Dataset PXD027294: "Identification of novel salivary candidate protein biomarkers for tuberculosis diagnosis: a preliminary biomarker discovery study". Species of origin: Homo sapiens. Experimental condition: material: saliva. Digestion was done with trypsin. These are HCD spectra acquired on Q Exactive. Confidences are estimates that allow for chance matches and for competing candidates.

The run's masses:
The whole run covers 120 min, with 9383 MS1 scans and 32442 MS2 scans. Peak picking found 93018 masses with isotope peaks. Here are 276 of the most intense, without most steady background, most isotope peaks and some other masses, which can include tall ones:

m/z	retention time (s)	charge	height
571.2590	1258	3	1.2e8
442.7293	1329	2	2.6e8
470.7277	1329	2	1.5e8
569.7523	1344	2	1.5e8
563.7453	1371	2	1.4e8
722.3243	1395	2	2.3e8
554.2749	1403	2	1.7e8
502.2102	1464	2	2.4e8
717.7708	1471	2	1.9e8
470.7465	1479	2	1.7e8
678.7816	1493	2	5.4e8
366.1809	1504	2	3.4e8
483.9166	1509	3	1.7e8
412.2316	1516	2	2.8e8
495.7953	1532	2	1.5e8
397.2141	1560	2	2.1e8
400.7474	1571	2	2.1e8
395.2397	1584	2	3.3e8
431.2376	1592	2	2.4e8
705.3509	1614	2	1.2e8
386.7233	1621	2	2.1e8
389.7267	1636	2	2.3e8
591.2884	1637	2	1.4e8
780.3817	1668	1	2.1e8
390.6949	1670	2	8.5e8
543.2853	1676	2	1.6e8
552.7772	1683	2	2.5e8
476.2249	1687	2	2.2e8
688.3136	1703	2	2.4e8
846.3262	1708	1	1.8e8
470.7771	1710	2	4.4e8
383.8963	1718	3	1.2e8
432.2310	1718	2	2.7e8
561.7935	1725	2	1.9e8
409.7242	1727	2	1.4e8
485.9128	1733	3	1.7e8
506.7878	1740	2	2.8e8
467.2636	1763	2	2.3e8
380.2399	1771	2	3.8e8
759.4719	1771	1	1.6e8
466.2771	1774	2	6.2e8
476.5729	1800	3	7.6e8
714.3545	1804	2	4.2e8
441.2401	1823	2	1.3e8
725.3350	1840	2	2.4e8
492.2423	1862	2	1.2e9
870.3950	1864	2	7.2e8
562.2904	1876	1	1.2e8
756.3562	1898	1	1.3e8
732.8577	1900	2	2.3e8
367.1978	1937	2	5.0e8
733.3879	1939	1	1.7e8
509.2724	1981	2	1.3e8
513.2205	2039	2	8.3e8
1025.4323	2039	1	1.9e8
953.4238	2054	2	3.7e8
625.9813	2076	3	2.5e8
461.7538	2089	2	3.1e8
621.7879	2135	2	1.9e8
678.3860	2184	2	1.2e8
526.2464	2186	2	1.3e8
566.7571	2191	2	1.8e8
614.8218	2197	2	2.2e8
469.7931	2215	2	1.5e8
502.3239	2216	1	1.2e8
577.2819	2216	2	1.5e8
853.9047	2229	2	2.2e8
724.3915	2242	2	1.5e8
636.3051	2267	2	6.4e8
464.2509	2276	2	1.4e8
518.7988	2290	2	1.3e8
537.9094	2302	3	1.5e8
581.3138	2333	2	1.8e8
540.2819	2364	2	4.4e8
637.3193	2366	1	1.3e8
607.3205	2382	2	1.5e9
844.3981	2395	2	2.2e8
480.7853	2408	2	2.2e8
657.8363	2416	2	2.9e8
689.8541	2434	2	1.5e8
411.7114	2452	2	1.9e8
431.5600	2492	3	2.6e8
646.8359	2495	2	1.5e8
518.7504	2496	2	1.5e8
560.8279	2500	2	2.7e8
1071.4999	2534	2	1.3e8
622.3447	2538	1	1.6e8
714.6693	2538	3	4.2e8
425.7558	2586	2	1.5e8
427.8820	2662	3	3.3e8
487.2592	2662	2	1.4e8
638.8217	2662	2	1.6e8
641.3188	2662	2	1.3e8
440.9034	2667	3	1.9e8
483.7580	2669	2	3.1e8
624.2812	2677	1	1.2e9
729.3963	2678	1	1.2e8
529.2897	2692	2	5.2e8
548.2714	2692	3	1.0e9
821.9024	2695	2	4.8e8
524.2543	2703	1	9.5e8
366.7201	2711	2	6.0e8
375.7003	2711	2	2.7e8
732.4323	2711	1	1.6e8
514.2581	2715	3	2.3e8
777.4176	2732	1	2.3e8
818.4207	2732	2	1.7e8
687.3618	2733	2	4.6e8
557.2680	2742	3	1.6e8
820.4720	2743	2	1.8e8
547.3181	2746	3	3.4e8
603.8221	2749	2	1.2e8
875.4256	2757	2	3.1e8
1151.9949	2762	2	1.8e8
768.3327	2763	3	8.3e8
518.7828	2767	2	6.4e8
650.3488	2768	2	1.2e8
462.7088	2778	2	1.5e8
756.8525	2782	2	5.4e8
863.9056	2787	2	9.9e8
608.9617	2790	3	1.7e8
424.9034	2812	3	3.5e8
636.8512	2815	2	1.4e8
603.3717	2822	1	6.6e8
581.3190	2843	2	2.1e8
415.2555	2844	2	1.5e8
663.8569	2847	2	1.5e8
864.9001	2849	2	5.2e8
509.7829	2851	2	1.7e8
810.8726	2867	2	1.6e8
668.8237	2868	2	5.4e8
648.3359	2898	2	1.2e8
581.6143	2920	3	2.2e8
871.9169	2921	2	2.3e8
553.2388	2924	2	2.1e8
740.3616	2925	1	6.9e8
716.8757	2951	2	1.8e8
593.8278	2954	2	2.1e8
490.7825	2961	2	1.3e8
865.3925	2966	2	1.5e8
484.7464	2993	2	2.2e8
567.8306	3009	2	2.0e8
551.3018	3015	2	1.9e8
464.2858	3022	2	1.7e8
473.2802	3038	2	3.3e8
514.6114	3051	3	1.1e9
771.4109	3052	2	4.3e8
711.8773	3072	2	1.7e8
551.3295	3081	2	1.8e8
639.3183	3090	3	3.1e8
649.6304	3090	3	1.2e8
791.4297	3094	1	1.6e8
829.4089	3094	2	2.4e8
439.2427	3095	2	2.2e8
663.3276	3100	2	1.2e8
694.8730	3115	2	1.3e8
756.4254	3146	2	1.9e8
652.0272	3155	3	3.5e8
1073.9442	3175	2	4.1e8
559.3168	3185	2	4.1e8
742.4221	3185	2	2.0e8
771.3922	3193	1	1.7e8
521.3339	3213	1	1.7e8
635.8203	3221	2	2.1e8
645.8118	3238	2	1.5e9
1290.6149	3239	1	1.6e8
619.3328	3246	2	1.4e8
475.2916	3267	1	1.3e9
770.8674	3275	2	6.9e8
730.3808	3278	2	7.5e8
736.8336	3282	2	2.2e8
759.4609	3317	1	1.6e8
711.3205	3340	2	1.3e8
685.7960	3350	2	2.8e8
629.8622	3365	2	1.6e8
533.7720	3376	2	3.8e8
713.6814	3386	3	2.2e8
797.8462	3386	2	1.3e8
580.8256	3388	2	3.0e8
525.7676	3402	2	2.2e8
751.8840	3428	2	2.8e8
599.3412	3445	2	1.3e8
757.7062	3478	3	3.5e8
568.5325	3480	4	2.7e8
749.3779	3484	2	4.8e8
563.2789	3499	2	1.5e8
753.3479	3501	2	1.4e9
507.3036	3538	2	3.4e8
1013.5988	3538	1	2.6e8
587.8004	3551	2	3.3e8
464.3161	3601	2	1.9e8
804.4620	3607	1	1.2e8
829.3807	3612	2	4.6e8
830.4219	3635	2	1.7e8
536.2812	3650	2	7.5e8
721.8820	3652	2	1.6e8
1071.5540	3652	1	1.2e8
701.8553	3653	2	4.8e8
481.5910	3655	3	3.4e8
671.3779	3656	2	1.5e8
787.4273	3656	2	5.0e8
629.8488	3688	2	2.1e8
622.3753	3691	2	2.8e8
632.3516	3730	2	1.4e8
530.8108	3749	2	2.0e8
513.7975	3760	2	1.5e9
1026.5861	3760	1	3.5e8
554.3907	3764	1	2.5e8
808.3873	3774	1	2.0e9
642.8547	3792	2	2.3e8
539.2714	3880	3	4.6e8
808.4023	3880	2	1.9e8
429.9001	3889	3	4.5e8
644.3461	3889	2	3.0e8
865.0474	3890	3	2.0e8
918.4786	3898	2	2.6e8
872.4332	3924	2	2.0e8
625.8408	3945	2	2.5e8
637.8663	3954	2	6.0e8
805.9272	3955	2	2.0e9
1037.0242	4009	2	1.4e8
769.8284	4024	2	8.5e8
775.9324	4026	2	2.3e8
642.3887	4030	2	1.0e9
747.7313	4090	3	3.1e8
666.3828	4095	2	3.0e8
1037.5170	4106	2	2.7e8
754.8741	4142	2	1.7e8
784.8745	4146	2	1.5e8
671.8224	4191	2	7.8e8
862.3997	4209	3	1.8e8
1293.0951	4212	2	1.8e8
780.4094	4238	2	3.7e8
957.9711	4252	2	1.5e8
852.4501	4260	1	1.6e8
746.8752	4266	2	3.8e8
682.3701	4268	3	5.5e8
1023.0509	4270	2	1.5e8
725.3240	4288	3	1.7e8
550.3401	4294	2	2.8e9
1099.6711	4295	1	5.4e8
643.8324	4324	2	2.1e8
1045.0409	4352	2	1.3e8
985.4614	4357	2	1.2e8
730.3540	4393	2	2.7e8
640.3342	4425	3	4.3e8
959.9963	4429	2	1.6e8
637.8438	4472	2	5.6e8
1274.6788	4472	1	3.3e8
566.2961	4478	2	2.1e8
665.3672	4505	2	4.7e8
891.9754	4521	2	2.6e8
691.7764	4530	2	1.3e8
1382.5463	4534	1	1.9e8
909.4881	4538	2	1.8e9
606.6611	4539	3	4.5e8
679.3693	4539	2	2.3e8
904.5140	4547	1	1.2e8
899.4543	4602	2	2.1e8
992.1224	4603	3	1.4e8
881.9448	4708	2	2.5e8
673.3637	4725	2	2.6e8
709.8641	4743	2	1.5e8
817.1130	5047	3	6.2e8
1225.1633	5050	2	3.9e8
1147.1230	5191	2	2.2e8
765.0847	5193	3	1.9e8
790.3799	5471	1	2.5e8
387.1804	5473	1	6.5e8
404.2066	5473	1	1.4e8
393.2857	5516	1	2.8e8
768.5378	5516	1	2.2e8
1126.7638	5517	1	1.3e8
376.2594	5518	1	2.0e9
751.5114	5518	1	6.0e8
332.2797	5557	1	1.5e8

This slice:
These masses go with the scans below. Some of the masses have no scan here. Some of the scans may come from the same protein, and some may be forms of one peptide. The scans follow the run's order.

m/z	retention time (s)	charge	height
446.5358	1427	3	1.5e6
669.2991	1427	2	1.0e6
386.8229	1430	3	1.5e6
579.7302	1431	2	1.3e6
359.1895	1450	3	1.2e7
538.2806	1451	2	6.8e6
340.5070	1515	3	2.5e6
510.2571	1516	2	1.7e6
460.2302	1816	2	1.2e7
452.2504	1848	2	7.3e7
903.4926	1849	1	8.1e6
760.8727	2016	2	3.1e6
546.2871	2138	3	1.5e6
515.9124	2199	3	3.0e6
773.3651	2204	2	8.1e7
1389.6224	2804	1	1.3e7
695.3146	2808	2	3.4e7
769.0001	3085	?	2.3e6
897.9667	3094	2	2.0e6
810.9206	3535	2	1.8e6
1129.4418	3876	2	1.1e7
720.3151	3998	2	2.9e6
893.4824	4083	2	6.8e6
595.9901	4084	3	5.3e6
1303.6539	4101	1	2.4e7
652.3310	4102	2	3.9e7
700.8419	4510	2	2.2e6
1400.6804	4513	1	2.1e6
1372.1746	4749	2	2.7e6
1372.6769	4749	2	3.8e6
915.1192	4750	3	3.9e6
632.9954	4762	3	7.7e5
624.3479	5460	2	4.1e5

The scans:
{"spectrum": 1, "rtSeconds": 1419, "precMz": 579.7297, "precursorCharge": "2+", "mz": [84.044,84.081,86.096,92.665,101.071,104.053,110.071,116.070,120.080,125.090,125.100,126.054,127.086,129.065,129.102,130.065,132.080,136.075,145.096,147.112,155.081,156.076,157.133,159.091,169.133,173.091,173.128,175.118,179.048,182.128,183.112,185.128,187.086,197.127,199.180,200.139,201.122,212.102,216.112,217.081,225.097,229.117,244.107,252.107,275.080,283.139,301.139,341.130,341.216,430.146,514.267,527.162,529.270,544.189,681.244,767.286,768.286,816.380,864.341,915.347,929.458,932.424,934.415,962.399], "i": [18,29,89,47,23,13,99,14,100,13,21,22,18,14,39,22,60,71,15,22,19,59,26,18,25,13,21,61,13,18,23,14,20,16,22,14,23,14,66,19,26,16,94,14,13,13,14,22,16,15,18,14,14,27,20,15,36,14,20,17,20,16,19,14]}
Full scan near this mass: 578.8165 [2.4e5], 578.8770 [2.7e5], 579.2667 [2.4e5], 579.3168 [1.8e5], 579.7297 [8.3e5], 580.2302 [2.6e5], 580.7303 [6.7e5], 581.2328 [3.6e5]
Fragment ions:
m/z 156.076: y(1)
m/z 430.146: y(3)
m/z 544.189: y(4)
m/z 681.244: y(5)
m/z 341.130: y(5)++
m/z 768.286: y(6)
m/z 915.347: y(7)
m/z 244.107: b(2)
m/z 252.107: y(2)-H2O
m/z 527.162: y(4)-NH3
m/z 216.112: a(2)
m/z 110.071: imm H
m/z 120.080: imm F
m/z 159.091: imm W
Possible peptides:
#1 GWFSHNC(+57.02)NH	0.99
Source protein: Scavenger receptor cysteine-rich domain-containing protein DMBT1 (DMBT1, Q9UGM3)

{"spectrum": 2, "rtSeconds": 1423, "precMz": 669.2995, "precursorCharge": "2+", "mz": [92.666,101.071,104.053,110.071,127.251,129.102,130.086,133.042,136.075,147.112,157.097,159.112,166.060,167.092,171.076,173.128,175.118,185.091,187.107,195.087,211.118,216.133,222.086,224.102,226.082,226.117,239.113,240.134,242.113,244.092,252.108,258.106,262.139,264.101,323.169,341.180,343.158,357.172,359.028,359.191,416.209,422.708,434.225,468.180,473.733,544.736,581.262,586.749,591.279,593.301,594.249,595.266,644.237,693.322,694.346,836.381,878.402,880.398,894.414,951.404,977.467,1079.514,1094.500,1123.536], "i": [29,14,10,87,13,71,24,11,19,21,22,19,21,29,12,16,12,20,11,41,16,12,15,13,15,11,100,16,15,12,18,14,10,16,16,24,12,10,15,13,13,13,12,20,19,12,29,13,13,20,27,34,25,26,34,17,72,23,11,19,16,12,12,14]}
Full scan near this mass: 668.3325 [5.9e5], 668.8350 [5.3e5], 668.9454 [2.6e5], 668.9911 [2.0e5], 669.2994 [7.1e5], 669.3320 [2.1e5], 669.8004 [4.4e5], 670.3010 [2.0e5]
Fragment ions:
m/z 264.101: y(2)
m/z 644.237: y(5)
m/z 239.113: b(2)
m/z 468.180: b(4)
m/z 581.262: b(5)
m/z 694.346: b(6)
m/z 416.209: b(7)++
m/z 211.118: a(2)
m/z 343.158: int NDI
m/z 104.053: imm M
m/z 110.071: imm H
Possible peptides:
#1 THNDIIHNENM	0.98
Source protein: Ezrin (EZR, P15311)

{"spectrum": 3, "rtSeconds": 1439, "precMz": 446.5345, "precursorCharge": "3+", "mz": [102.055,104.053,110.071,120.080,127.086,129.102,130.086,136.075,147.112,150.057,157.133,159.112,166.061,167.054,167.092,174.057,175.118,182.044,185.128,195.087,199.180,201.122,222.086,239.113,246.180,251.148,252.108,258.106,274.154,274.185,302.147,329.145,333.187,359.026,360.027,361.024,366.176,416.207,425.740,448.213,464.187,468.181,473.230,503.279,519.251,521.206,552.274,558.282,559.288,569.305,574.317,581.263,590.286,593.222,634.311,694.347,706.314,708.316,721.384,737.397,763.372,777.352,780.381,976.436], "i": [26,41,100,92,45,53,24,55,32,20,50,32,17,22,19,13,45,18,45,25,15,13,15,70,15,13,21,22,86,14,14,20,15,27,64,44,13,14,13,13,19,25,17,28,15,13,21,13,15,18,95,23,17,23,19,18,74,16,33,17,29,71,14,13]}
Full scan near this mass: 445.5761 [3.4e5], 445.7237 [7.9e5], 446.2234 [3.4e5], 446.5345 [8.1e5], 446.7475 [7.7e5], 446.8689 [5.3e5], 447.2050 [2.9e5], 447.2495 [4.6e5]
The same neutral mass as scan 2, in a different charge state and at about the same time. Shared peaks include that scan's b(2), b(4), b(5), b(6) and b(7)++.
Fragment ions:
m/z 150.057: y(1)
m/z 239.113: b(2)
m/z 468.181: b(4)
m/z 581.263: b(5)
m/z 694.347: b(6)
m/z 416.207: b(7)++
m/z 473.230: b(8)++
m/z 102.055: imm E
m/z 104.053: imm M
m/z 110.071: imm H
Possible peptides:
#1 THNDIIHNENM	0.90
Source protein: Ezrin (EZR, P15311)

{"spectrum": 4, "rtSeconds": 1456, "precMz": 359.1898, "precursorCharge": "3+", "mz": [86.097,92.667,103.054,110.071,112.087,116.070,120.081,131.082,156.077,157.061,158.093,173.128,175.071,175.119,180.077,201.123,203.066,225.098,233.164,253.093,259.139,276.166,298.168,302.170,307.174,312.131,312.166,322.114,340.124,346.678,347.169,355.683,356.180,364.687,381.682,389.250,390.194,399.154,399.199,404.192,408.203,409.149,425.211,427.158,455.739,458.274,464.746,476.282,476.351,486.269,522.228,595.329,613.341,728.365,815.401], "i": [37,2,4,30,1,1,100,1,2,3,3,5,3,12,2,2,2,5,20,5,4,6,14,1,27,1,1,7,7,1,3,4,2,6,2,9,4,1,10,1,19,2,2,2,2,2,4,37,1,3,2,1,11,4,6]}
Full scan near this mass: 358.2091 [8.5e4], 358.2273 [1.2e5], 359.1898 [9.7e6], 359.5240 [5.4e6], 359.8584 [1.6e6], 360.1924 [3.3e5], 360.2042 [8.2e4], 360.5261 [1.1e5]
Fragment ions:
m/z 175.119: y(1)
m/z 276.166: y(2)
m/z 389.250: y(3)
m/z 476.282: y(4)
m/z 613.341: y(5)
m/z 307.174: y(5)++
m/z 728.365: y(6)
m/z 364.687: y(6)++
m/z 815.401: y(7)
m/z 408.203: y(7)++
m/z 464.746: y(8)++
m/z 158.093: y(1)-NH3
m/z 259.139: y(2)-NH3
m/z 458.274: y(4)-H2O
m/z 595.329: y(5)-H2O
m/z 298.168: y(5)-H2O++
m/z 355.683: y(6)-H2O++
m/z 399.199: y(7)-H2O++
m/z 455.739: y(8)-H2O++
m/z 233.164: a(2)
m/z 173.128: int IS-CO
m/z 175.071: int SD-CO
m/z 201.123: int IS
m/z 203.066: int SD
m/z 225.098: int HS
m/z 253.093: int DH
m/z 302.170: int SIT
m/z 322.114: int SDH-H2O
m/z 340.124: int SDH
m/z 427.158: int SDHS
m/z 86.097: imm L/I
m/z 110.071: imm H
m/z 112.087: imm R-NH3
m/z 120.081: imm F
Possible peptides:
#1 FISDHSITR	0.99
Source protein: Scavenger receptor cysteine-rich domain-containing protein DMBT1 (DMBT1, Q9UGM3)

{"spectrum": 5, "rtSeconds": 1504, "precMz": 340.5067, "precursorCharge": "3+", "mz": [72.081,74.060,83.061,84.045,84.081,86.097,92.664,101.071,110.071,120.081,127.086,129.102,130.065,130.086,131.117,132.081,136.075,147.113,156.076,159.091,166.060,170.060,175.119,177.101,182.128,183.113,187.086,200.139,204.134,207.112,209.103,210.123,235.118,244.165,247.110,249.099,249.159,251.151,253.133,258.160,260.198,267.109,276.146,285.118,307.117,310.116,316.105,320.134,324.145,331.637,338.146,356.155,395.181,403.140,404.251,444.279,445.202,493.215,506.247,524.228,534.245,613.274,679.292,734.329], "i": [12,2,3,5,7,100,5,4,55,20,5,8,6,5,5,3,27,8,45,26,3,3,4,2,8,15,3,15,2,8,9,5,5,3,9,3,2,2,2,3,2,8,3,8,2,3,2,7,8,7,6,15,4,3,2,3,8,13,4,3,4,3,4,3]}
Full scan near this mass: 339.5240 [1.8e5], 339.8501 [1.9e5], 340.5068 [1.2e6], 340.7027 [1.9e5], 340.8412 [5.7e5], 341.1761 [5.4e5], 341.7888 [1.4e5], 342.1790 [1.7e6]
Fragment ions:
m/z 156.076: y(1)
m/z 285.118: y(2)
m/z 356.155: y(3)
m/z 493.215: y(4)
m/z 247.110: y(4)++
m/z 679.292: y(5)
m/z 267.109: y(2)-H2O
m/z 338.146: y(3)-H2O
m/z 445.202: y(7)-NH3++
m/z 209.103: int HA
m/z 324.145: int WH
m/z 395.181: int WHA
m/z 72.081: imm V
m/z 84.045: imm E-H2O
m/z 86.097: imm L/I
m/z 101.071: imm Q
m/z 110.071: imm H
m/z 159.091: imm W
Possible peptides:
#1 IQVWHAEH	0.99
Source protein: Ezrin (EZR, P15311)

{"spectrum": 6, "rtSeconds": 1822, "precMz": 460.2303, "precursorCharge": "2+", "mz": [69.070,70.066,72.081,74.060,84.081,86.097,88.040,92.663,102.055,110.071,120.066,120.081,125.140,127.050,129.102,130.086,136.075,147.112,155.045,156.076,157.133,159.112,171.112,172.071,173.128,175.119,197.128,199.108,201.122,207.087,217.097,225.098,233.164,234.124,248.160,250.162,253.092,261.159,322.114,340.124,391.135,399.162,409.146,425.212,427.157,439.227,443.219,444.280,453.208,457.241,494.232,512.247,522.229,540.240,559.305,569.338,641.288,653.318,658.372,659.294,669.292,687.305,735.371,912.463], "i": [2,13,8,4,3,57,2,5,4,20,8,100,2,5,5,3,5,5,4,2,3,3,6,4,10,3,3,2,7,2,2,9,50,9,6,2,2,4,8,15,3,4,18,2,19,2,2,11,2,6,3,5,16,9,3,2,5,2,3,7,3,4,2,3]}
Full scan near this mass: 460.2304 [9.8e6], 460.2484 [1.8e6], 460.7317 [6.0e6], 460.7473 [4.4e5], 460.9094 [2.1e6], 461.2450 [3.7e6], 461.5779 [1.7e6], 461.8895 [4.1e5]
Fragment ions:
m/z 120.066: y(1)
m/z 457.241: y(4)
m/z 659.294: y(6)
m/z 261.159: b(2)
m/z 687.305: b(6)
m/z 102.055: y(1)-H2O
m/z 439.227: y(4)-H2O
m/z 641.288: y(6)-H2O
m/z 669.292: b(6)-H2O
m/z 233.164: a(2)
m/z 173.128: int IS-CO
m/z 201.122: int IS
m/z 207.087: int HS-H2O
m/z 225.098: int HS
m/z 253.092: int DH
m/z 322.114: int SDH-H2O
m/z 340.124: int SDH
m/z 427.157: int SDHS
m/z 453.208: int ISDH
m/z 74.060: imm T
m/z 86.097: imm L/I
m/z 88.040: imm D
m/z 110.071: imm H
m/z 120.081: imm F
Possible peptides:
#1 FISDHSIT	0.40
#2 something unlisted	0.60
Source protein: Scavenger receptor cysteine-rich domain-containing protein DMBT1 (DMBT1, Q9UGM3), if the peptide is right

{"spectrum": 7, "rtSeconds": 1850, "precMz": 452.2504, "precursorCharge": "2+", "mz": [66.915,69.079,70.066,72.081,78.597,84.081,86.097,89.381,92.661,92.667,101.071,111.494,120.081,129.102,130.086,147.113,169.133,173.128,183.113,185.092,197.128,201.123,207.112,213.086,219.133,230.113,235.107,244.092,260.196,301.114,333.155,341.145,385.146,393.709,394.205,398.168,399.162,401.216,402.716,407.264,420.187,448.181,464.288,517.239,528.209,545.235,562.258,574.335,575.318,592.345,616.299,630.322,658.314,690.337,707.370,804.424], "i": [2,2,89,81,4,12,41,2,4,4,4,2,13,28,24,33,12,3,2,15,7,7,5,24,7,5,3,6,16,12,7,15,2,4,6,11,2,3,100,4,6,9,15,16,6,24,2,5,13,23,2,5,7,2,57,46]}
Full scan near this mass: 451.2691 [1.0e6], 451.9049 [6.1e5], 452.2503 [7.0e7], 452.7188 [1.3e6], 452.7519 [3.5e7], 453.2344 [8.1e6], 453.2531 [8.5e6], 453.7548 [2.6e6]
Fragment ions:
m/z 147.113: y(1)
m/z 260.196: y(2)
m/z 407.264: y(3)
m/z 464.288: y(4)
m/z 592.345: y(5)
m/z 707.370: y(6)
m/z 804.424: y(7)
m/z 402.716: y(7)++
m/z 197.128: b(2)
m/z 129.102: y(1)-H2O
m/z 130.086: y(1)-NH3
m/z 575.318: y(5)-NH3
m/z 393.709: y(7)-H2O++
m/z 394.205: y(7)-NH3++
m/z 169.133: a(2)
m/z 185.092: int PD-CO
m/z 213.086: int PD
m/z 244.092: int DQ
m/z 301.114: int DQG
m/z 333.155: int QGF
m/z 341.145: int PDQ
m/z 398.168: int PDQG
m/z 448.181: int DQGF
m/z 545.235: int PDQGF
m/z 658.314: int PDQGFI
m/z 70.066: imm P
m/z 72.081: imm V
m/z 84.081: imm K-NH3
m/z 86.097: imm L/I
m/z 101.071: imm Q
m/z 120.081: imm F
Possible peptides:
#1 VPDQGFIK	0.99
Source protein: Small proline-rich protein 3 (SPRR3, Q9UBC9)

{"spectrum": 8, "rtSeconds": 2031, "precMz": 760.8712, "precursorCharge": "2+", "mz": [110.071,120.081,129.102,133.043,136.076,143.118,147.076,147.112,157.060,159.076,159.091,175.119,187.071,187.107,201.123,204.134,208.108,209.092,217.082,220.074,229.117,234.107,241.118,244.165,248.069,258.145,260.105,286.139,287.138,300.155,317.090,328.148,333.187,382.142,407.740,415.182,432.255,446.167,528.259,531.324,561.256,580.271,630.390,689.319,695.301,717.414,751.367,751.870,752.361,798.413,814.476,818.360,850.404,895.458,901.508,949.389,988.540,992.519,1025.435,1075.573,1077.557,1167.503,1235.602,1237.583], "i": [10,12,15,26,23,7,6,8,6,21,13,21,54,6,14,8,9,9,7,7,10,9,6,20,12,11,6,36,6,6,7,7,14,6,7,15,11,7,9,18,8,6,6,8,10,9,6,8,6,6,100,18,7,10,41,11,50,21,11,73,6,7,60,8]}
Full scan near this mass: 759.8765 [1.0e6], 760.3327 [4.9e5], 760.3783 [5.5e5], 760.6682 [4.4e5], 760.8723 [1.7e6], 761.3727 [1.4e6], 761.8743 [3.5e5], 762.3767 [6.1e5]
Fragment ions:
m/z 175.119: y(1)
m/z 333.187: y(3)
m/z 432.255: y(4)
m/z 531.324: y(5)
m/z 630.390: y(6)
m/z 814.476: y(8)
m/z 407.740: y(8)++
m/z 901.508: y(9)
m/z 988.540: y(10)
m/z 1075.573: y(11)
m/z 1235.602: y(12)
m/z 187.071: b(2)
m/z 286.139: b(3)
m/z 446.167: b(4)
m/z 159.076: a(2)
m/z 258.145: a(3)
m/z 751.870: precursor-H2O++
m/z 752.361: precursor-NH3++
m/z 187.107: int SV
m/z 220.074: int C(+57.02)S-CO
m/z 248.069: int C(+57.02)S
m/z 260.105: int VC(+57.02)
m/z 133.043: imm C(cam)
Possible peptides:
#1 DAVC(+57.02)SSSPSVVVSAR	0.99
Source protein: Desmoglein-3 (DSG3, P32926)

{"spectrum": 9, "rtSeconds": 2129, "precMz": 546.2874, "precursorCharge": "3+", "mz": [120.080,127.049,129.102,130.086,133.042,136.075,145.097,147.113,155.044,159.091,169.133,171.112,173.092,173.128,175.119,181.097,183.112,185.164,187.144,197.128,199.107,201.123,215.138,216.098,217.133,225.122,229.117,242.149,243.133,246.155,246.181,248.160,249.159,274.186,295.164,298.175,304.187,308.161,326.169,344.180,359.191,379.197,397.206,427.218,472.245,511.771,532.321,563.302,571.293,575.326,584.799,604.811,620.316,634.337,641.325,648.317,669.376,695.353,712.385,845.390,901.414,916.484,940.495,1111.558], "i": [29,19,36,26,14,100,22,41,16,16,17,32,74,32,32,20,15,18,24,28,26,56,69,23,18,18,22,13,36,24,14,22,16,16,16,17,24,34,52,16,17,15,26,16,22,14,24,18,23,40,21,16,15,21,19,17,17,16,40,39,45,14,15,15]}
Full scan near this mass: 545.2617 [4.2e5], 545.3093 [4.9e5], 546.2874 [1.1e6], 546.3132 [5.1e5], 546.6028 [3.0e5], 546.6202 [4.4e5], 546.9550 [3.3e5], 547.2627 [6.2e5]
Fragment ions:
m/z 175.119: y(1)
m/z 575.326: y(5)
m/z 712.385: y(6)
m/z 940.495: y(8)
m/z 584.799: y(10)++
m/z 634.337: y(11)++
m/z 695.353: y(6)-NH3
m/z 511.771: y(9)-NH3++
m/z 155.044: b(2)-NH3
Possible peptides:
#1 GNPTVEVDLHTAK(+43.01)GR	0.40
#2 something unlisted	0.60
Source protein: Beta-enolase (ENO3, P13929), if the peptide is right

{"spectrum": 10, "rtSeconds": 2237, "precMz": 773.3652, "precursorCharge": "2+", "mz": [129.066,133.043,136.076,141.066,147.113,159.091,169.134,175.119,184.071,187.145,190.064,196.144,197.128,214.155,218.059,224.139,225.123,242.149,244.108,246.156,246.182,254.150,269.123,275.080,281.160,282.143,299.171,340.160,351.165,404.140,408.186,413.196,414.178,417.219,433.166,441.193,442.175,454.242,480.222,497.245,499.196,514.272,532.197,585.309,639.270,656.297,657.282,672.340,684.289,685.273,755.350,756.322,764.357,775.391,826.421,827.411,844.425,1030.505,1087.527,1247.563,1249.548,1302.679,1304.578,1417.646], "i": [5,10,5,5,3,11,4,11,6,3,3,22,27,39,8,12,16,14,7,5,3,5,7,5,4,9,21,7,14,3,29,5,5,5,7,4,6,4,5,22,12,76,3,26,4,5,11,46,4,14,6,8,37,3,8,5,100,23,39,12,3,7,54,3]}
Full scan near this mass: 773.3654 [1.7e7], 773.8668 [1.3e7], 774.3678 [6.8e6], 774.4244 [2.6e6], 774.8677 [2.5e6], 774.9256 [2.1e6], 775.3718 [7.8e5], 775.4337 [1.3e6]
Fragment ions:
m/z 175.119: y(1)
m/z 246.156: y(2)
m/z 417.219: y(4)
m/z 514.272: y(5)
m/z 585.309: y(6)
m/z 672.340: y(7)
m/z 844.425: y(9)
m/z 1030.505: y(10)
m/z 1087.527: y(11)
m/z 1247.563: y(12)
m/z 1304.578: y(13)
m/z 242.149: b(2)
m/z 299.171: b(3)
m/z 497.245: y(5)-NH3
m/z 826.421: y(9)-H2O
m/z 224.139: b(2)-H2O
m/z 225.123: b(2)-NH3
m/z 281.160: b(3)-H2O
m/z 282.143: b(3)-NH3
m/z 441.193: b(4)-H2O
m/z 442.175: b(4)-NH3
m/z 499.196: b(5)-NH3
m/z 684.289: b(6)-H2O
m/z 685.273: b(6)-NH3
m/z 214.155: a(2)
m/z 764.357: precursor-H2O++
m/z 190.064: int GC(+57.02)-CO
m/z 218.059: int GC(+57.02)
m/z 244.108: int GW
m/z 269.123: int PGN
m/z 275.080: int GC(+57.02)G
m/z 340.160: int APGN
m/z 404.140: int C(+57.02)GW
m/z 133.043: imm C(cam)
m/z 159.091: imm W
Possible peptides:
#1 QLGC(+57.02)GWATSAPGNAR	0.99
Source protein: Scavenger receptor cysteine-rich domain-containing protein DMBT1 (DMBT1, Q9UGM3)

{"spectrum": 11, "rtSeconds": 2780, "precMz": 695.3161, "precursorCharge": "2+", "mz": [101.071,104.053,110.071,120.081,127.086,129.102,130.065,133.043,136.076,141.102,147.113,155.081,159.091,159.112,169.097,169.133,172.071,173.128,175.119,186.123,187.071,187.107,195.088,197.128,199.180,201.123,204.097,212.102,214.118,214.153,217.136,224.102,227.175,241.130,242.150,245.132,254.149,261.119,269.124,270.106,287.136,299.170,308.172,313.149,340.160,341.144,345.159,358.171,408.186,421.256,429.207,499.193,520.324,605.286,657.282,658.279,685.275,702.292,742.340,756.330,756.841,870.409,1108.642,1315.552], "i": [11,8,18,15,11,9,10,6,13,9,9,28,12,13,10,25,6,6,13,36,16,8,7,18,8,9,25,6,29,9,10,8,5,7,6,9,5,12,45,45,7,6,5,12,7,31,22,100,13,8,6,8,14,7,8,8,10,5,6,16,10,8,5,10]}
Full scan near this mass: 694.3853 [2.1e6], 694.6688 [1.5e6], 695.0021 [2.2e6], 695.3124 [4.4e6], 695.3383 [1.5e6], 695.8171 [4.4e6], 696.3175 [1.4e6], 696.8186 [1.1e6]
Against scan 10, the neutral mass is about 156.10 Da lighter. Shared peaks include that scan's b(2) and b(3). Shifted by that mass: scan 10's y(4) to 261.119 (y(3) here), y(5) to 358.171 (y(4) here), y(6) to 429.207 (y(5) here).
Fragment ions:
m/z 204.097: y(2)
m/z 261.119: y(3)
m/z 358.171: y(4)
m/z 429.207: y(5)
m/z 242.150: b(2)
m/z 299.170: b(3)
m/z 187.071: y(2)-NH3
m/z 340.160: y(4)-H2O
m/z 341.144: y(4)-NH3
m/z 499.193: b(5)-NH3
m/z 685.275: b(6)-NH3
m/z 101.071: a(1)
m/z 214.153: a(2)
m/z 269.124: int PGN
m/z 313.149: int SAPG
m/z 133.043: imm C(cam)
m/z 159.091: imm W
Possible peptides:
#1 QLGC(+57.02)GWATSAPGNA	0.99
Source protein: Scavenger receptor cysteine-rich domain-containing protein DMBT1 (DMBT1, Q9UGM3)

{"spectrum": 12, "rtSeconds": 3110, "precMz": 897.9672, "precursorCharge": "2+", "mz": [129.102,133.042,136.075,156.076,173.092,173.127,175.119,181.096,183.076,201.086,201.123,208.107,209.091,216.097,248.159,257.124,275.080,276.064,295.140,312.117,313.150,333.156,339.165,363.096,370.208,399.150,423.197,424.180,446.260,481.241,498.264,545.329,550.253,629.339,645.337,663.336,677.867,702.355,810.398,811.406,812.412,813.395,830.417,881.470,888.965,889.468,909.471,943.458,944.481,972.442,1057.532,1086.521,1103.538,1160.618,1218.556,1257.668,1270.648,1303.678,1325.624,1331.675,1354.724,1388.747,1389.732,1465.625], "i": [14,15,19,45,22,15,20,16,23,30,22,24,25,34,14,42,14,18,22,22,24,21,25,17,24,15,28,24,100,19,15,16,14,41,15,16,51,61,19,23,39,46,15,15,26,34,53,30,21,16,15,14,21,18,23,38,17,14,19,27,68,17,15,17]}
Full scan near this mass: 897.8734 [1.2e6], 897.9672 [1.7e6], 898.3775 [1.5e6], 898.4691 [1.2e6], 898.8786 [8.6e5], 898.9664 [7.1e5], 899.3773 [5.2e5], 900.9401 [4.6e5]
Fragment ions:
m/z 248.159: y(2)
m/z 446.260: y(4)
m/z 545.329: y(5)
m/z 1160.618: y(10)
m/z 1257.668: y(11)
m/z 629.339: y(11)++
m/z 1354.724: y(12)
m/z 677.867: y(12)++
m/z 313.150: b(3)
m/z 1103.538: b(10)
m/z 129.102: y(1)-H2O
m/z 208.107: b(2)-H2O
m/z 209.091: b(2)-NH3
m/z 295.140: b(3)-H2O
m/z 423.197: b(4)-H2O
m/z 424.180: b(4)-NH3
m/z 972.442: b(9)-H2O
m/z 888.965: precursor-H2O++
m/z 550.253: int PPPQ(+0.98)E
m/z 663.336: int PPPQ(+0.98)EI
m/z 889.468: precursor-H2O++ isotope
Possible peptides:
#1 QPSQPPPQ(+0.98)EIFVPTTK	0.95
Source protein: Small proline-rich protein 3 (SPRR3, Q9UBC9)

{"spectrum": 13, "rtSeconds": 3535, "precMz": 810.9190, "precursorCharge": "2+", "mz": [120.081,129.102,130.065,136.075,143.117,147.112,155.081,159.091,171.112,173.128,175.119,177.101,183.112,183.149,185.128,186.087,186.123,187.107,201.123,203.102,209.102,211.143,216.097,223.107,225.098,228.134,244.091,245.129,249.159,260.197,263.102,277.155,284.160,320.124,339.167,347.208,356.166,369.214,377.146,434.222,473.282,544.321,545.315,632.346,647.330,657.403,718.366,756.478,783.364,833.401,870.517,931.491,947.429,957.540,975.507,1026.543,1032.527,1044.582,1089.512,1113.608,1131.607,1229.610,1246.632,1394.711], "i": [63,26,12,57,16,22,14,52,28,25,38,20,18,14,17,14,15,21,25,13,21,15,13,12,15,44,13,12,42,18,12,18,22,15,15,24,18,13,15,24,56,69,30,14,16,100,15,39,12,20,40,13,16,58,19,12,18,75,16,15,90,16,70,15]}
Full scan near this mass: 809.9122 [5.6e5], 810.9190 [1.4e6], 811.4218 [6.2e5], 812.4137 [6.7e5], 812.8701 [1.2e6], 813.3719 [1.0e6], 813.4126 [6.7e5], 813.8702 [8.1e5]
Fragment ions:
m/z 175.119: y(1)
m/z 473.282: y(4)
m/z 544.321: y(5)
m/z 657.403: y(6)
m/z 756.478: y(7)
m/z 870.517: y(8)
m/z 957.540: y(9)
m/z 1044.582: y(10)
m/z 1131.607: y(11)
m/z 1246.632: y(12)
m/z 171.112: b(2)
m/z 228.134: b(3)
m/z 1113.608: y(11)-H2O
m/z 1229.610: y(12)-NH3
m/z 143.117: a(2)
m/z 185.128: int LA
m/z 186.087: int GQ
m/z 263.102: int FD
m/z 320.124: int GFD
m/z 377.146: int GGFD
m/z 120.081: imm F
Possible peptides:
#1 LGGFDSSSNVLAGQLR	0.99
Source protein: Nicotinate phosphoribosyltransferase (NAPRT, Q6XQN6)

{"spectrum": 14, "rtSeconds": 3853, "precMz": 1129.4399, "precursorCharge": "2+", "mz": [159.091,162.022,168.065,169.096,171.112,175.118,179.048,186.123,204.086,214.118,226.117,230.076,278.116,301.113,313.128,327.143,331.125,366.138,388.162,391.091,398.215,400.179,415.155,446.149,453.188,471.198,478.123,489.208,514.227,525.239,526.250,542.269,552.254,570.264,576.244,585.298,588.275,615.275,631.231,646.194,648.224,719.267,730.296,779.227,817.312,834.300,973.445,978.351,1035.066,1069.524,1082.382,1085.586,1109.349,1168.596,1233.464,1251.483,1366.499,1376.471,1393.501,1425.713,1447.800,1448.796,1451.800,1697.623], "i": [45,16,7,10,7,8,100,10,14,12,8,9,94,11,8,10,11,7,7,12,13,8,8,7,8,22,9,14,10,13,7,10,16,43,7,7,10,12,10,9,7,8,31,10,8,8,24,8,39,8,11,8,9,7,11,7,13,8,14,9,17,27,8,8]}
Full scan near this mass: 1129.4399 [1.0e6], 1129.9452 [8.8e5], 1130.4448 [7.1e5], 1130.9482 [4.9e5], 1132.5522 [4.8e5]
Fragment ions:
m/z 179.048: y(1)
m/z 278.116: y(2)
m/z 388.162: b(4)
m/z 489.208: b(5)
m/z 588.275: b(6)
m/z 978.351: b(9)
m/z 1251.483: b(11)
m/z 1366.499: b(12)
m/z 313.128: b(3)-H2O
m/z 471.198: b(5)-H2O
m/z 570.264: b(6)-H2O
m/z 730.296: b(7)-H2O
m/z 1233.464: b(11)-H2O
m/z 186.123: int NV-CO
m/z 214.118: int NV
m/z 230.076: int ND
m/z 301.113: int NDA
m/z 331.125: int DTN
m/z 391.091: int C(+57.02)DD
m/z 400.179: int DANV
m/z 415.155: int NDAN
m/z 446.149: int DTND
m/z 478.123: int C(+57.02)DDS
m/z 159.091: imm W
Possible peptides:
#1 GSWGTVC(+57.02)DDSWDTNDANVVC(+57.02)	0.90
Source protein: Scavenger receptor cysteine-rich domain-containing protein DMBT1 (DMBT1, Q9UGM3)

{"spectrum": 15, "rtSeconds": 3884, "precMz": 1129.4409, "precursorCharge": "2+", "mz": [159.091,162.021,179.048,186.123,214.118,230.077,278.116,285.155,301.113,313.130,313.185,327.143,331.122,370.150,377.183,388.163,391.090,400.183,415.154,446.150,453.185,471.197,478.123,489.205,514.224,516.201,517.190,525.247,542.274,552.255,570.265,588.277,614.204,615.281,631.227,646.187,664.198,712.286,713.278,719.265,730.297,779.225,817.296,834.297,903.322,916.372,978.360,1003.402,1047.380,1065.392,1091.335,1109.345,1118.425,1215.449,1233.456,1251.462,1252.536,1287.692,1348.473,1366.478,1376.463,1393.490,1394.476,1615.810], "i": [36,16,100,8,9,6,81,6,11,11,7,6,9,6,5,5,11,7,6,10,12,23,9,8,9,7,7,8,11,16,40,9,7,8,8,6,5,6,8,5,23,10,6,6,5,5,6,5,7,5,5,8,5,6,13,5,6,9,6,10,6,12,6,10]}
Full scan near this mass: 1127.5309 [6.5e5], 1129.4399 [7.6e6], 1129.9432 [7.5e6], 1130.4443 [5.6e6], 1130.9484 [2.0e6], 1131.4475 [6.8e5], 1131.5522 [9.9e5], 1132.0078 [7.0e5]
Same precursor as scan 14. Shared peaks include scan 14's b(4), b(5), b(6), b(9), b(11), b(12), y(1) and y(2).
Fragment ions:
m/z 179.048: y(1)
m/z 278.116: y(2)
m/z 377.183: y(3)
m/z 388.163: b(4)
m/z 489.205: b(5)
m/z 588.277: b(6)
m/z 978.360: b(9)
m/z 1065.392: b(10)
m/z 1251.462: b(11)
m/z 1366.478: b(12)
m/z 313.130: b(3)-H2O
m/z 370.150: b(4)-H2O
m/z 471.197: b(5)-H2O
m/z 570.265: b(6)-H2O
m/z 730.297: b(7)-H2O
m/z 1047.380: b(10)-H2O
m/z 1233.456: b(11)-H2O
m/z 1348.473: b(12)-H2O
m/z 186.123: int NV-CO
m/z 214.118: int NV
m/z 230.077: int ND
m/z 285.155: int ANV
m/z 301.113: int NDA
m/z 313.185: int NVV
m/z 331.122: int DTN
m/z 391.090: int C(+57.02)DD
m/z 400.183: int DANV
m/z 415.154: int NDAN
m/z 446.150: int DTND
m/z 478.123: int C(+57.02)DDS
m/z 159.091: imm W
Possible peptides:
#1 GSWGTVC(+57.02)DDSWDTNDANVVC(+57.02)	0.99
Source protein: Scavenger receptor cysteine-rich domain-containing protein DMBT1 (DMBT1, Q9UGM3)

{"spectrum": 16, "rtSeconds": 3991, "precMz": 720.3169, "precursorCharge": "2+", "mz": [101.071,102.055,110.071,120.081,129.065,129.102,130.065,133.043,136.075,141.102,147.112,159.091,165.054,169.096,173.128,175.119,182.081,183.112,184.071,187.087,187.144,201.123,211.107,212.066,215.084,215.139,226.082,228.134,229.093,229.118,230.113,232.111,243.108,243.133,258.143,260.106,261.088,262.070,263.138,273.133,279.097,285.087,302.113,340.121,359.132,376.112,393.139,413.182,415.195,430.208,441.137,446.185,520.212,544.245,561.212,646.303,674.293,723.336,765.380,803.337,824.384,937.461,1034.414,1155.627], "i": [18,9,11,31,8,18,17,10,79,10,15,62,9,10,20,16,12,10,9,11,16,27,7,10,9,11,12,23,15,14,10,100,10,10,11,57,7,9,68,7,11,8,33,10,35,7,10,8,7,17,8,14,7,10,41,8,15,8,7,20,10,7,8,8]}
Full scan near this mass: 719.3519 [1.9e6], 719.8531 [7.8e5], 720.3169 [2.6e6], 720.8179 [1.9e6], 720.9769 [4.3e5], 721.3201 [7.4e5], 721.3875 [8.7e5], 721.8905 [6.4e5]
Fragment ions:
m/z 182.081: y(1)
m/z 260.106: b(2)
m/z 446.185: b(3)
m/z 561.212: b(4)
m/z 674.293: b(5)
m/z 803.337: b(6)
m/z 279.097: y(2)-NH3
m/z 393.139: y(3)-NH3
m/z 520.212: y(4)-H2O
m/z 133.043: a(1)
m/z 232.111: a(2)
m/z 646.303: a(5)
m/z 415.195: int WDI
m/z 101.071: imm Q
m/z 102.055: imm E
m/z 136.075: imm Y
m/z 159.091: imm W
Possible peptides:
#1 C(+57.02)VWDIEVQNNY	0.99
Source protein: Scavenger receptor cysteine-rich domain-containing protein DMBT1 (DMBT1, Q9UGM3)

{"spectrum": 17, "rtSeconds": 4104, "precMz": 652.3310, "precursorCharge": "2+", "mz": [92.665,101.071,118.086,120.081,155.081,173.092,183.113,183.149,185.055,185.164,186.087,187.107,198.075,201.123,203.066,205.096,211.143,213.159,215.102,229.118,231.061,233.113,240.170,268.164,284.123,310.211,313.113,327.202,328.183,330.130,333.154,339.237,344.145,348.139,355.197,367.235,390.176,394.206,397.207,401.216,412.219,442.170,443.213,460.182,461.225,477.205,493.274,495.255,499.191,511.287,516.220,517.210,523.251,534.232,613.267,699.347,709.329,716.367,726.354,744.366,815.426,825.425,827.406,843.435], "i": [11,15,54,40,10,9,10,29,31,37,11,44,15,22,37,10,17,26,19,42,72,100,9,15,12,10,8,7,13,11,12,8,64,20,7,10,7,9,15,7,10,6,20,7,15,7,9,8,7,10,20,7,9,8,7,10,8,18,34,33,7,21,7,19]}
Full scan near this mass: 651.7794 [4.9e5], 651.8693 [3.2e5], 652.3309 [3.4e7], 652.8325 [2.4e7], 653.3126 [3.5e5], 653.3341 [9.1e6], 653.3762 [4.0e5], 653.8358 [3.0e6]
Fragment ions:
m/z 118.086: y(1)
m/z 233.113: y(2)
m/z 348.139: y(3)
m/z 461.225: y(4)
m/z 205.096: b(2)
m/z 333.154: b(3)
m/z 390.176: b(4)
m/z 477.205: b(5)
m/z 534.232: b(6)
m/z 744.366: b(8)
m/z 843.435: b(9)
m/z 215.102: y(2)-H2O
m/z 330.130: y(3)-H2O
m/z 443.213: y(4)-H2O
m/z 460.182: b(5)-NH3
m/z 516.220: b(6)-H2O
m/z 613.267: b(7)-H2O
m/z 726.354: b(8)-H2O
m/z 825.425: b(9)-H2O
m/z 716.367: a(8)
m/z 268.164: int GPI
m/z 310.211: int PIV
m/z 328.183: int VLD
m/z 344.145: int LDD
m/z 355.197: int SGPI
m/z 367.235: int GPIV
m/z 101.071: imm Q
m/z 120.081: imm F
Possible peptides:
#1 FGQGSGPIVLDDV	0.99
Source protein: Scavenger receptor cysteine-rich domain-containing protein DMBT1 (DMBT1, Q9UGM3)

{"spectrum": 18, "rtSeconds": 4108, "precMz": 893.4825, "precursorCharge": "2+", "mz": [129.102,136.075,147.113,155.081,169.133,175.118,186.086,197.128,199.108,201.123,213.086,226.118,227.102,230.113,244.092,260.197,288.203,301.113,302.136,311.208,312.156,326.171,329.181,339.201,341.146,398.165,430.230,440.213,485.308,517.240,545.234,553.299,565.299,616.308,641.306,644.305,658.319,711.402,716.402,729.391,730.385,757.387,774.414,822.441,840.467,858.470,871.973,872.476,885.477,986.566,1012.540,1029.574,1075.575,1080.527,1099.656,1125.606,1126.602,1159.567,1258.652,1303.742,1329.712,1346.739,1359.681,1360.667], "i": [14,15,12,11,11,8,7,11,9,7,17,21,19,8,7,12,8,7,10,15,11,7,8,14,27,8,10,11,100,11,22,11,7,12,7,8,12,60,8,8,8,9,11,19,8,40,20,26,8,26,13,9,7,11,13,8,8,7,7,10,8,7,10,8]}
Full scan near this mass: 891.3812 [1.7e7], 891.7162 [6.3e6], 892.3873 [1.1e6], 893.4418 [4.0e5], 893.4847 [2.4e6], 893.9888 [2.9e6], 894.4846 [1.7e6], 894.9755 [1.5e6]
Relative to scan 7, the neutral mass is about 882.46 Da heavier. The peaks in common include scan 7's b(2), y(1) and y(2). Shifted by that mass: scan 7's y(4) to 1346.739 (y(12) here).
Fragment ions:
m/z 147.113: y(1)
m/z 260.197: y(2)
m/z 485.308: y(5)
m/z 711.402: y(7)
m/z 858.470: y(8)
m/z 1029.574: y(9)
m/z 1346.739: y(12)
m/z 197.128: b(2)
m/z 312.156: b(3)
m/z 440.213: b(4)
m/z 644.305: b(6)
m/z 757.387: b(7)
m/z 129.102: y(1)-H2O
m/z 840.467: y(8)-H2O
m/z 1012.540: y(9)-NH3
m/z 1329.712: y(12)-NH3
m/z 729.391: y(13)-NH3++
m/z 169.133: a(2)
m/z 616.308: a(6)
m/z 226.118: int PGA
m/z 301.113: int DQG
m/z 339.201: int PGAI
m/z 341.146: int PDQ
m/z 398.165: int PDQG
m/z 545.234: int PDQGF
m/z 565.299: int PEPGAI
m/z 658.319: int PDQGFI
Possible peptides:
#1 VPDQGFIK(+43.01)FPEPGAIK	0.85
#2 something unlisted	0.15
Source protein: Small proline-rich protein 3 (SPRR3, Q9UBC9)

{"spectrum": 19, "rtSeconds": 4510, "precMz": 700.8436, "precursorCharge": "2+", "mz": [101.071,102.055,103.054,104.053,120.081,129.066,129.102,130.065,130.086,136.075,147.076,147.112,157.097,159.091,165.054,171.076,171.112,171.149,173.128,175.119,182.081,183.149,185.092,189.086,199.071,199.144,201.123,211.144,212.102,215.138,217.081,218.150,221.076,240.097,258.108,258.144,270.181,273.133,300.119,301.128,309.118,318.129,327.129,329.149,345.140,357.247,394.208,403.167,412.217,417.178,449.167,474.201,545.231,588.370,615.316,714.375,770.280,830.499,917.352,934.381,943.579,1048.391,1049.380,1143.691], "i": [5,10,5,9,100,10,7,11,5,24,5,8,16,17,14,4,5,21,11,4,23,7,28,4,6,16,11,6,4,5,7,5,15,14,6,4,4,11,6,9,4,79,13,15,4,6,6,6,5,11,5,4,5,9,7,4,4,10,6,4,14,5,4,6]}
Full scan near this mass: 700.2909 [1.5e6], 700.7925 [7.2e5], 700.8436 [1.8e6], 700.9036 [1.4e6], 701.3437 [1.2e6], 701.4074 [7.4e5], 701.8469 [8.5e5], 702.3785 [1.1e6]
Fragment ions:
m/z 182.081: y(1)
m/z 329.149: y(2)
m/z 199.144: b(2)
m/z 615.316: b(6)
m/z 171.149: a(2)
m/z 270.181: int VIG
m/z 417.178: int IGMD
m/z 102.055: imm E
m/z 104.053: imm M
m/z 120.081: imm F
m/z 136.075: imm Y
Possible peptides:
#1 VVIGMDVAASEFY	0.90
Source protein: Beta-enolase (ENO3, P13929)

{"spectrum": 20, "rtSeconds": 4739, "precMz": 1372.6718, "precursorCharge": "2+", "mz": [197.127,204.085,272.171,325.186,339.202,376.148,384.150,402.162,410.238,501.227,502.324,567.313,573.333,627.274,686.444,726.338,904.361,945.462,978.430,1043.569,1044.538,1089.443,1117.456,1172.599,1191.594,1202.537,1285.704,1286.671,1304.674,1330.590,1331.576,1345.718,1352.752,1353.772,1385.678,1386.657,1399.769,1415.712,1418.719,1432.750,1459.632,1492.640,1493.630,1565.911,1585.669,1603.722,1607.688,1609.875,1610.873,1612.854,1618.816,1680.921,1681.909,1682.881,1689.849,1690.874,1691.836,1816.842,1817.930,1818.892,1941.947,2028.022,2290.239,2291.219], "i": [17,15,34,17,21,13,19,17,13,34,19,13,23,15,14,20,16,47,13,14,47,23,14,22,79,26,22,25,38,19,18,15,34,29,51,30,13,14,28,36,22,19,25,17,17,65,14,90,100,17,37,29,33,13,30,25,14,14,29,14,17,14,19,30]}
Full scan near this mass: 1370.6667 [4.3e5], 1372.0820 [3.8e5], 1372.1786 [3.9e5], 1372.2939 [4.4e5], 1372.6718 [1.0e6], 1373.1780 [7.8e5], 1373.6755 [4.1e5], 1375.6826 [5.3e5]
Fragment ions:
m/z 502.324: y(4)
m/z 686.444: y(6)
m/z 1043.569: y(9)
m/z 1172.599: y(10)
m/z 1285.704: y(11)
m/z 1610.873: y(14)
m/z 1681.909: y(15)
m/z 402.162: b(4)
m/z 501.227: b(5)
m/z 1459.632: b(15)
m/z 384.150: b(4)-H2O
m/z 1117.456: b(12)-NH3
Possible peptides:
#1 DATNVGDEGGFAPN(+0.98)ILENNEALELLK	0.35
#2 DATNVGDEGGFAPNILENNEALELLK as its M+1 isotope	0.15
#3 something unlisted	0.50
The extra dalton could be deamidation or an isotope peak.
Source protein: Beta-enolase (ENO3, P13929), if the peptide is right

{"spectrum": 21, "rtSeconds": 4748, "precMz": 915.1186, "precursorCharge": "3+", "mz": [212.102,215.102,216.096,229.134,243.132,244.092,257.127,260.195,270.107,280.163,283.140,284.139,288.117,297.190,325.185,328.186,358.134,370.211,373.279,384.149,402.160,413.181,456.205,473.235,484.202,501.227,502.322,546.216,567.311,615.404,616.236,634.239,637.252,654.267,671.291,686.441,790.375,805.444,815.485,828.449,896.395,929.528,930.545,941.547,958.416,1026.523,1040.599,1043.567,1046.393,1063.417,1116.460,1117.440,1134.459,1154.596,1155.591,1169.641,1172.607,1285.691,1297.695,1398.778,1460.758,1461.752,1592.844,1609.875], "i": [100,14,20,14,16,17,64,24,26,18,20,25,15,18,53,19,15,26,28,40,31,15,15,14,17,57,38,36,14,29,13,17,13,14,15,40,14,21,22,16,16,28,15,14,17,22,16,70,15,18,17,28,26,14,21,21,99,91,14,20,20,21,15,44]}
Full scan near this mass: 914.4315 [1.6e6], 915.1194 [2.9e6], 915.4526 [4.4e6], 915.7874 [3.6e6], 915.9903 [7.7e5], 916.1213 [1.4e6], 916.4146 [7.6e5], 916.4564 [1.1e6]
Fragment ions:
m/z 260.195: y(2)
m/z 373.279: y(3)
m/z 502.322: y(4)
m/z 615.404: y(5)
m/z 686.441: y(6)
m/z 815.485: y(7)
m/z 929.528: y(8)
m/z 1043.567: y(9)
m/z 1172.607: y(10)
m/z 1285.691: y(11)
m/z 1398.778: y(12)
m/z 1609.875: y(14)
m/z 805.444: y(14)++
m/z 288.117: b(3)
m/z 402.160: b(4)
m/z 501.227: b(5)
m/z 1063.417: b(11)
m/z 1134.459: b(12)
m/z 1154.596: y(10)-H2O
m/z 1155.591: y(10)-NH3
m/z 1592.844: y(14)-NH3
m/z 270.107: b(3)-H2O
m/z 384.149: b(4)-H2O
m/z 484.202: b(5)-NH3
m/z 1046.393: b(11)-NH3
m/z 1116.460: b(12)-H2O
m/z 1117.440: b(12)-NH3
m/z 473.235: a(5)
m/z 212.102: int PN
m/z 216.096: int TN
m/z 243.132: int LE
m/z 244.092: int EN
m/z 283.140: int APN
m/z 325.185: int PNI
m/z 358.134: int ENN
m/z 567.311: int PNILE
Possible peptides:
#1 DATNVGDEGGFAPNILENNEALELLK	0.99
Source protein: Beta-enolase (ENO3, P13929)

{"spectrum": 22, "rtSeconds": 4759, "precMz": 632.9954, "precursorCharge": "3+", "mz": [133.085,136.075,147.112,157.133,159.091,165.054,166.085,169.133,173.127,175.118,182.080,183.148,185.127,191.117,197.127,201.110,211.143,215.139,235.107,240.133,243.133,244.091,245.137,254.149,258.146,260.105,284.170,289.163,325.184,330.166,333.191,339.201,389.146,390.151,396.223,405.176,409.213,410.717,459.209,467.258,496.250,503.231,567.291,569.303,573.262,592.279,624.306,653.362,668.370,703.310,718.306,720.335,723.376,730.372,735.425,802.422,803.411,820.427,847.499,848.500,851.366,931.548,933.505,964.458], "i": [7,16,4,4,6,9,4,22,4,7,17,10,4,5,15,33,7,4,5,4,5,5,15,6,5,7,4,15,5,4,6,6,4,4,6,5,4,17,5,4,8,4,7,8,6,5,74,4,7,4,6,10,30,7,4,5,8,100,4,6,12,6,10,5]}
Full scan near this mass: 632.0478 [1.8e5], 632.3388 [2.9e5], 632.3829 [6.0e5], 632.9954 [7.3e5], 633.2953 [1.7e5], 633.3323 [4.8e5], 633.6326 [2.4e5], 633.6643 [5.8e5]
Fragment ions:
m/z 147.112: y(1)
m/z 409.213: y(3)
m/z 624.306: y(6)
m/z 723.376: y(7)
m/z 820.427: y(8)
m/z 410.717: y(8)++
m/z 933.505: y(9)
m/z 467.258: y(9)++
m/z 185.127: b(2)
m/z 573.262: b(5)
m/z 720.335: b(6)
m/z 851.366: b(7)
m/z 964.458: b(8)
m/z 802.422: y(8)-H2O
m/z 703.310: b(6)-NH3
m/z 157.133: a(2)
m/z 169.133: int PV-CO
m/z 183.148: int LP-CO
m/z 197.127: int PV
m/z 211.143: int LP
m/z 254.149: int PVG
m/z 260.105: int MQ
m/z 389.146: int MQE
m/z 405.176: int QEF
Possible peptides:
#1 LAMQEFMILPVGASS(+27.99)FK	0.70
#2 LAMQEFMILPVGAS(+27.99)SFK	0.20
Too few site-determining ions to place the modification firmly.
Source protein: Beta-enolase (ENO3, P13929)

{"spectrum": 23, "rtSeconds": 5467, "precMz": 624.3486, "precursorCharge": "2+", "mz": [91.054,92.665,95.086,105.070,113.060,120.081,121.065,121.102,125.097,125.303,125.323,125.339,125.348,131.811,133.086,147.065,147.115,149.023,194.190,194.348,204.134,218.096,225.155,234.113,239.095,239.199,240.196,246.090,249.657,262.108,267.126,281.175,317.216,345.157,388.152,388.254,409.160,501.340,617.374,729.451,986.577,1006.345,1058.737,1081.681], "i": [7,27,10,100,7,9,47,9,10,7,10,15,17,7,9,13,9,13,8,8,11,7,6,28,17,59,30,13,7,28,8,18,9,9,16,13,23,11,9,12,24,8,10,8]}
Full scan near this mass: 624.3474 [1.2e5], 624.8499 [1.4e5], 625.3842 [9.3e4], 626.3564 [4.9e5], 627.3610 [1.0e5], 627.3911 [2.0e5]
Fragment ions: no ion series assigned
Possible peptides: unidentified

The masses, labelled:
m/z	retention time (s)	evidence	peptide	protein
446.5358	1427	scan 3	THNDIIHNENM	EZR
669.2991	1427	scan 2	THNDIIHNENM	EZR
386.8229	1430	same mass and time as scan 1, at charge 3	GWFSHNC(+57.02)NH	DMBT1
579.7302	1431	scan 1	GWFSHNC(+57.02)NH	DMBT1
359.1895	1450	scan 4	FISDHSITR	DMBT1
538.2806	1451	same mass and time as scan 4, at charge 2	FISDHSITR	DMBT1
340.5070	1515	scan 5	IQVWHAEH	EZR
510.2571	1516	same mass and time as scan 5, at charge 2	IQVWHAEH	EZR
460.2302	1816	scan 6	FISDHSIT (only a guess)	DMBT1, if the peptide is right
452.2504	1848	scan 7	VPDQGFIK	SPRR3
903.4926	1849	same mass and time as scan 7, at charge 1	VPDQGFIK	SPRR3
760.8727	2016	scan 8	DAVC(+57.02)SSSPSVVVSAR	DSG3
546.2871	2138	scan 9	GNPTVEVDLHTAK(+43.01)GR (only a guess)	ENO3, if the peptide is right
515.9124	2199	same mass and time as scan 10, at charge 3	QLGC(+57.02)GWATSAPGNAR	DMBT1
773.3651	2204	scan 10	QLGC(+57.02)GWATSAPGNAR	DMBT1
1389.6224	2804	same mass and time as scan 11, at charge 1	QLGC(+57.02)GWATSAPGNA	DMBT1
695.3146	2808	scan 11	QLGC(+57.02)GWATSAPGNA	DMBT1
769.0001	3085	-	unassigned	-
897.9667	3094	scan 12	QPSQPPPQ(+0.98)EIFVPTTK	SPRR3
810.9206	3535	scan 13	LGGFDSSSNVLAGQLR	NAPRT
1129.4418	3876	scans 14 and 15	GSWGTVC(+57.02)DDSWDTNDANVVC(+57.02)	DMBT1
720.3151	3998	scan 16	C(+57.02)VWDIEVQNNY	DMBT1
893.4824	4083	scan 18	VPDQGFIK(+43.01)FPEPGAIK	SPRR3
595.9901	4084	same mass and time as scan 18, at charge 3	VPDQGFIK(+43.01)FPEPGAIK	SPRR3
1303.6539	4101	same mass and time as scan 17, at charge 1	FGQGSGPIVLDDV	DMBT1
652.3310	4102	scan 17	FGQGSGPIVLDDV	DMBT1
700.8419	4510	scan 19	VVIGMDVAASEFY	ENO3
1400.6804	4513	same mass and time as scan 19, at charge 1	VVIGMDVAASEFY	ENO3
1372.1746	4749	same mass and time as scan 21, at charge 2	DATNVGDEGGFAPNILENNEALELLK	ENO3
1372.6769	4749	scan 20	DATNVGDEGGFAPN(+0.98)ILENNEALELLK (only a guess)	ENO3, if the peptide is right
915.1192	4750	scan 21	DATNVGDEGGFAPNILENNEALELLK	ENO3
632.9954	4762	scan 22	LAMQEFMILPVGASS(+27.99)FK (site uncertain)	ENO3
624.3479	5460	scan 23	unassigned	-

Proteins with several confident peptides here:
- Scans 1, 4, 10, 11, 14, 15, 16 and 17: 7 peptides of Scavenger receptor cysteine-rich domain-containing protein DMBT1 (DMBT1, Q9UGM3). These scans cover residues 121-140, 289-301, 403-417, 1969-1977, 2034-2044 and 2099-2107 of its 2413 residues. Scan 6 may belong here too.
- Scans 2, 3 and 5: 2 peptides of Ezrin (EZR, P15311). These scans cover residues 172-179 and 548-558 of its 586 residues.
- Scans 7, 12 and 18: 3 peptides of Small proline-rich protein 3 (SPRR3, Q9UBC9). These scans cover residues 23-38 and 117-132 of its 169 residues.
- Scans 19, 21 and 22: 3 peptides of Beta-enolase (ENO3, P13929). These scans cover residues 163-179, 203-228 and 240-252 of its 434 residues. Scans 9 and 20 may belong here too.